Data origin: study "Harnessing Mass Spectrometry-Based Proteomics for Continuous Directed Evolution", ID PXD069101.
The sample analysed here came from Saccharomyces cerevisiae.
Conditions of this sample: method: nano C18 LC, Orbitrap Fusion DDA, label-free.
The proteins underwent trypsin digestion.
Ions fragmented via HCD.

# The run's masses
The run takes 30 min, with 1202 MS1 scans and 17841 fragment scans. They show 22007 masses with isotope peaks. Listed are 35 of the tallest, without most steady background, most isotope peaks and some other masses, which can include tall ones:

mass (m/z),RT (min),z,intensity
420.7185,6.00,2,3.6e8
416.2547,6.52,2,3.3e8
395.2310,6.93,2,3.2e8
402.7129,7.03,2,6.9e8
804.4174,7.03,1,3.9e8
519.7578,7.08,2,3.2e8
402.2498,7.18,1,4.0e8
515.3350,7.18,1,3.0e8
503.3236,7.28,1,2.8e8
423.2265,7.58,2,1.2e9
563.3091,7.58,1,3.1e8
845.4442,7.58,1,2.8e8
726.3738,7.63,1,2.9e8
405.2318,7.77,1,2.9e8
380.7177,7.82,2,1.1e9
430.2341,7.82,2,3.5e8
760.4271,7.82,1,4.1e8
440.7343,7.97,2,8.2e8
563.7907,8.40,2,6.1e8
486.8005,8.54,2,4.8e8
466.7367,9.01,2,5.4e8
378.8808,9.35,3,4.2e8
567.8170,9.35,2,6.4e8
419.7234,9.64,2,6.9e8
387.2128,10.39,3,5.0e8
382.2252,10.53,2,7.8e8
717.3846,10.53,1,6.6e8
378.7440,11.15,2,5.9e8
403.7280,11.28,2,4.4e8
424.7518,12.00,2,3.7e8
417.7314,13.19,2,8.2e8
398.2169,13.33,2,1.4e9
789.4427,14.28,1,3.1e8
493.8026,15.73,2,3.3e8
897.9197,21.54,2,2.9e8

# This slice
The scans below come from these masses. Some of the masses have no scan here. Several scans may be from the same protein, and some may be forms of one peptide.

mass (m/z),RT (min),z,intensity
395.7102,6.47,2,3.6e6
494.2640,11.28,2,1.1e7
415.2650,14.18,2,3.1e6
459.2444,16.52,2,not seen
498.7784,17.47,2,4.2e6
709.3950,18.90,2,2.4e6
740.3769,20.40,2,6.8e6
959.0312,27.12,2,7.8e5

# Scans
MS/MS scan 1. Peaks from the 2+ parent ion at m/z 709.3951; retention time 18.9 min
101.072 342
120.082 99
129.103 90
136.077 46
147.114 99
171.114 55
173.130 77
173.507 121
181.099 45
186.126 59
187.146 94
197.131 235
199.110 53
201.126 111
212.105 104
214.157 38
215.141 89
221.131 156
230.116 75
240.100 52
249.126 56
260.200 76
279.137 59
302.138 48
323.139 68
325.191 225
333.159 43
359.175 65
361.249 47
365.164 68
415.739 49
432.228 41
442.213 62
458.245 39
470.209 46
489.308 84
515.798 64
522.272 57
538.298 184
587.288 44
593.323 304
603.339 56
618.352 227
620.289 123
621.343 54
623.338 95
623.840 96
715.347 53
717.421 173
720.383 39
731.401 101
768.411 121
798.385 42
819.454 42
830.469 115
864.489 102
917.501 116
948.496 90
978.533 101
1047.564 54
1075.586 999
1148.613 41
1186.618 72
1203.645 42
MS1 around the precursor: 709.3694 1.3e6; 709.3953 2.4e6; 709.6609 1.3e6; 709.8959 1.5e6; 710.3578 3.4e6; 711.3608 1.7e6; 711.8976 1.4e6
Shortlist:
- TLQNLYPNVDIK (fairly confident)
Protein: Asparagine synthetase domain-containing protein YML096W (YML096W, Q04489)
Ions assigned: {"101.072": "Imm-Q", "129.103": "y1-H2O", "136.077": "Imm-Y", "147.114": "y1", "187.146": "a2", "197.131": "b2-H2O", "215.141": "b2", "260.200": "y2", "325.191": "b3-H2O", "538.298": "y9²⁺", "593.323": "y10-H2O²⁺", "1075.586": "y9", "1186.618": "y10-NH3", "1203.645": "y10"}

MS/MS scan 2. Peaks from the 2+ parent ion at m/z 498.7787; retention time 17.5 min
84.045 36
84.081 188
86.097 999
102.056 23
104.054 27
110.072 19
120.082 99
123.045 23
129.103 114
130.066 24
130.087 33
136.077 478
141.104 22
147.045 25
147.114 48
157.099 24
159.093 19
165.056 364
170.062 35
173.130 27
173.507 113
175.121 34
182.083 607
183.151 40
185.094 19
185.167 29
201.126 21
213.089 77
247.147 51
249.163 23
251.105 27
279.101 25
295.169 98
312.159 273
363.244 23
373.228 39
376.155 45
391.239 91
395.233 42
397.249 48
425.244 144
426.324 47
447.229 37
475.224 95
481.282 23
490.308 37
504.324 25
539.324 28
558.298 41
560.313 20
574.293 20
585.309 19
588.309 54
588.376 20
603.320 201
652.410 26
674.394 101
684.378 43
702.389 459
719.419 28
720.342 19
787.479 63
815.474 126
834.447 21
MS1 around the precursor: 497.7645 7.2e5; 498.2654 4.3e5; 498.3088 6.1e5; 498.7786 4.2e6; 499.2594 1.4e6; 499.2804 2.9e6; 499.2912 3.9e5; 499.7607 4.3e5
Shortlist:
- KVYPDVLY (fairly confident)
Protein: Phosphoglycerate mutase 1 (GPM1, P00950)
Ions assigned: {"84.081": "Imm-K-NH3", "86.097": "Imm-L/I", "136.077": "Imm-Y", "182.083": "y1", "185.094": "internal-PD-CO", "213.089": "internal-PD", "295.169": "y2", "312.159": "internal-PDV", "363.244": "a3", "373.228": "b3-H2O", "376.155": "internal-YPD", "391.239": "b3", "425.244": "internal-PDVL", "475.224": "internal-VYPD", "585.309": "b5-H2O", "588.309": "y5-H2O", "603.320": "b5", "674.394": "a6", "684.378": "b6-H2O", "702.389": "b6", "787.479": "a7", "815.474": "b7"}

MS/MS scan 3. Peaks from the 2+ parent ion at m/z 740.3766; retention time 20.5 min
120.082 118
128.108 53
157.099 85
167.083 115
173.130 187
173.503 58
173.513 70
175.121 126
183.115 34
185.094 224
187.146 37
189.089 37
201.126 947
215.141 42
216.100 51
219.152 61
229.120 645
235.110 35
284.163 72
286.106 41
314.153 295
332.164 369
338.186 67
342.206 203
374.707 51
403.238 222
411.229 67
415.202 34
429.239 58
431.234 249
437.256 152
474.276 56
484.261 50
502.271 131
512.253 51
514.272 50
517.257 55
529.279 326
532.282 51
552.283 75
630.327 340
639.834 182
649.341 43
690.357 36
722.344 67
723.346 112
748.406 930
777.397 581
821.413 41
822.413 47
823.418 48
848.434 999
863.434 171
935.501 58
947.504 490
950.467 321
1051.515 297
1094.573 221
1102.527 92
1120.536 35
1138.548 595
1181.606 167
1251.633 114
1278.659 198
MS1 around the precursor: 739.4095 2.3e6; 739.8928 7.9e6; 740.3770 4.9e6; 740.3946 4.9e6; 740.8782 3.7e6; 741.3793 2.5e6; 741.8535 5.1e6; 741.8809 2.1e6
Shortlist:
- DILSTSDPVDVYR (confident)
Protein: NADPH-dependent 1-acyldihydroxyacetone phosphate reductase (AYR1, P40471)
Ions assigned: {"175.121": "y1", "189.089": "internal-ST", "201.126": "a2", "229.120": "b2", "338.186": "y2", "342.206": "b3", "374.707": "y6²⁺", "411.229": "b4-H2O", "429.239": "b4", "437.256": "y3", "517.257": "y9-H2O²⁺", "552.283": "y4", "748.406": "y6", "863.434": "y7", "950.467": "y8", "1051.515": "y9", "1120.536": "y10-H2O", "1138.548": "y10", "1251.633": "y11"}

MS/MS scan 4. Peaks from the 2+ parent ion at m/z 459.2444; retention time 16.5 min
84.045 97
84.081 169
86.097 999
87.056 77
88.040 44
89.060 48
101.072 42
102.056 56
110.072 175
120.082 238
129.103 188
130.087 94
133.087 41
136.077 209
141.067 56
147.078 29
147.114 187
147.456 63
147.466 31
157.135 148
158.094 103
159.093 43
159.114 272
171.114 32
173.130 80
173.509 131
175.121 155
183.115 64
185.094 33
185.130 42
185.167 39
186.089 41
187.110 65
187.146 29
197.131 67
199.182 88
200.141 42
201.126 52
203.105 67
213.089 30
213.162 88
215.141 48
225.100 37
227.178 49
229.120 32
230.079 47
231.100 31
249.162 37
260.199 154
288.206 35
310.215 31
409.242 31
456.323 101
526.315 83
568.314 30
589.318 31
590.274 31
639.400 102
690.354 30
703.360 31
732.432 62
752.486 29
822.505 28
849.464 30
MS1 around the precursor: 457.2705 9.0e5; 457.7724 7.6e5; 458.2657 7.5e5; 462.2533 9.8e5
Shortlist: no peptide assigned

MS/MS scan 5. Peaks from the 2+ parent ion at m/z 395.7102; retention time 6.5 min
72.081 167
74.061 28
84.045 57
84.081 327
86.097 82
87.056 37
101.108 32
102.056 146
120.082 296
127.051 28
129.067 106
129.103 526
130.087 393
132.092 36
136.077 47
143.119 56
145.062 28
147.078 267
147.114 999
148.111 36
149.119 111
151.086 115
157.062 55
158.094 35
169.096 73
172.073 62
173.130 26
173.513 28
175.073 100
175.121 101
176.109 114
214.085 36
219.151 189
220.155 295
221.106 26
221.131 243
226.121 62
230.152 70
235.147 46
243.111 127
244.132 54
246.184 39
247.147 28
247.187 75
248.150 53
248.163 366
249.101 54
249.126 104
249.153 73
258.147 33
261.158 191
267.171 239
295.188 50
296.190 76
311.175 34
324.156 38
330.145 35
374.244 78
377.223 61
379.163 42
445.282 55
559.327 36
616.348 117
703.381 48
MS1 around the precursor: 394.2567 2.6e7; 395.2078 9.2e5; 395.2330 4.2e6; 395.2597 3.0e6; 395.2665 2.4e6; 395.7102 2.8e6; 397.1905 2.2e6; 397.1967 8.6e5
Shortlist:
- SSGNALNK (confident)
Protein: Glycine cleavage system H protein, mitochondrial (GCV3, P39726)
Ions assigned: {"84.081": "Imm-K-NH3", "86.097": "Imm-L/I", "87.056": "Imm-N", "101.108": "Imm-K", "129.103": "y1-H2O", "130.087": "y1-NH3", "147.078": "a2", "147.114": "y1", "157.062": "b2-H2O", "175.073": "b2", "214.085": "b3-H2O", "243.111": "internal-GNA", "244.132": "y2-NH3", "261.158": "y2", "330.145": "internal-SGNA", "374.244": "y3", "445.282": "y4", "559.327": "y5", "616.348": "y6", "703.381": "y7"}

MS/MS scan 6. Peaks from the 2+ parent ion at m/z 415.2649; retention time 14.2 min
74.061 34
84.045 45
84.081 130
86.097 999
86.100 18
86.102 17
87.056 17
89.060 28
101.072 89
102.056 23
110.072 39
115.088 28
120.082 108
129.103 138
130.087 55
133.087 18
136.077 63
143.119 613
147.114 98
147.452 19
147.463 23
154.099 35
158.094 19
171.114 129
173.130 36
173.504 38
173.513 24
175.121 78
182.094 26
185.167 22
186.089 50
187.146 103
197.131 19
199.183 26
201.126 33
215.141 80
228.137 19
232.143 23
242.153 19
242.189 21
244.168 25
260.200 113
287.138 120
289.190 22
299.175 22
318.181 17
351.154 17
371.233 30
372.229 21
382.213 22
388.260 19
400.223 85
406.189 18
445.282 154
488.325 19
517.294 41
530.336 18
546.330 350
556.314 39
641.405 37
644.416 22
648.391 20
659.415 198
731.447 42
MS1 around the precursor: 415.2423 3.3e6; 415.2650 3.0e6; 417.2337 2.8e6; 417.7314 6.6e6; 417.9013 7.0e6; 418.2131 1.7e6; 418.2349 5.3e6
Shortlist:
- GLLTGQLK (confident)
Protein: Putative pyridoxal reductase (YPR127W, Q06494)
Ions assigned: {"74.061": "Imm-T", "84.045": "Imm-Q-NH3", "84.081": "Imm-K-NH3", "86.097": "Imm-L/I", "101.072": "Imm-Q", "129.103": "y1-H2O", "130.087": "y1-NH3", "143.119": "a2", "147.114": "y1", "158.094": "internal-GQ-CO", "171.114": "b2", "186.089": "internal-GQ", "187.146": "internal-LT-CO", "197.131": "internal-LT-H2O", "215.141": "internal-LT", "242.153": "internal-QL", "242.189": "y2-H2O", "260.200": "y2", "287.138": "internal-TGQ", "299.175": "internal-GQL", "371.233": "y3-NH3", "388.260": "y3", "400.223": "internal-LTGQ", "445.282": "y4", "546.330": "y5", "641.405": "y6-H2O", "659.415": "y6"}

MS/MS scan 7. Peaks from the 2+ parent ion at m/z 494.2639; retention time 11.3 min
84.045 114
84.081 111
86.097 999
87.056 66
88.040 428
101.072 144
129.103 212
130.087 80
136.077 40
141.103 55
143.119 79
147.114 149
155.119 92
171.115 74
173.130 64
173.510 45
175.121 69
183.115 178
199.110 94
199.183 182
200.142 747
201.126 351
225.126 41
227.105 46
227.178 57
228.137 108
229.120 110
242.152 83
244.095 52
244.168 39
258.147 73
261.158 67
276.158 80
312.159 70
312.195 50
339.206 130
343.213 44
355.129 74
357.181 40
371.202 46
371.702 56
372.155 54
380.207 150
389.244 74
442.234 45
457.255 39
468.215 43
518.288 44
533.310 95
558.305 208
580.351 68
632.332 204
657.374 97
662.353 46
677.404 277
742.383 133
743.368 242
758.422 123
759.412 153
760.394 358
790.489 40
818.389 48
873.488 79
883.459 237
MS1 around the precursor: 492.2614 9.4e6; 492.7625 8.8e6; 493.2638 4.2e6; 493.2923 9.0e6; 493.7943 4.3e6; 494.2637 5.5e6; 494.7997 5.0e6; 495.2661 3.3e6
Shortlist:
- NLQNELEK (fairly confident)
Protein: Reticulon-like protein 1 (RTN1, Q04947)
Ions assigned: {"84.045": "Imm-E-H2O", "84.081": "Imm-K-NH3", "86.097": "Imm-L/I", "87.056": "a1", "101.072": "Imm-Q", "129.103": "y1-H2O", "130.087": "y1-NH3", "147.114": "y1", "200.142": "a2", "228.137": "b2", "258.147": "y2-H2O", "276.158": "y2", "357.181": "internal-NEL", "372.155": "internal-QNE", "389.244": "y3", "518.288": "y4", "632.332": "y5", "742.383": "y6-H2O", "743.368": "y6-NH3", "760.394": "y6"}

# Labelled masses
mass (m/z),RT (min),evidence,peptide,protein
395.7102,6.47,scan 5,SSGNALNK,GCV3
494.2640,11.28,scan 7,NLQNELEK,RTN1
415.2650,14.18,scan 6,GLLTGQLK,YPR127W
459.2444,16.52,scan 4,no label,-
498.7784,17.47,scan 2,KVYPDVLY,GPM1
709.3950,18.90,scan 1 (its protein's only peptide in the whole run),TLQNLYPNVDIK,YML096W (rests on one peptide)
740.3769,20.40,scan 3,DILSTSDPVDVYR,AYR1
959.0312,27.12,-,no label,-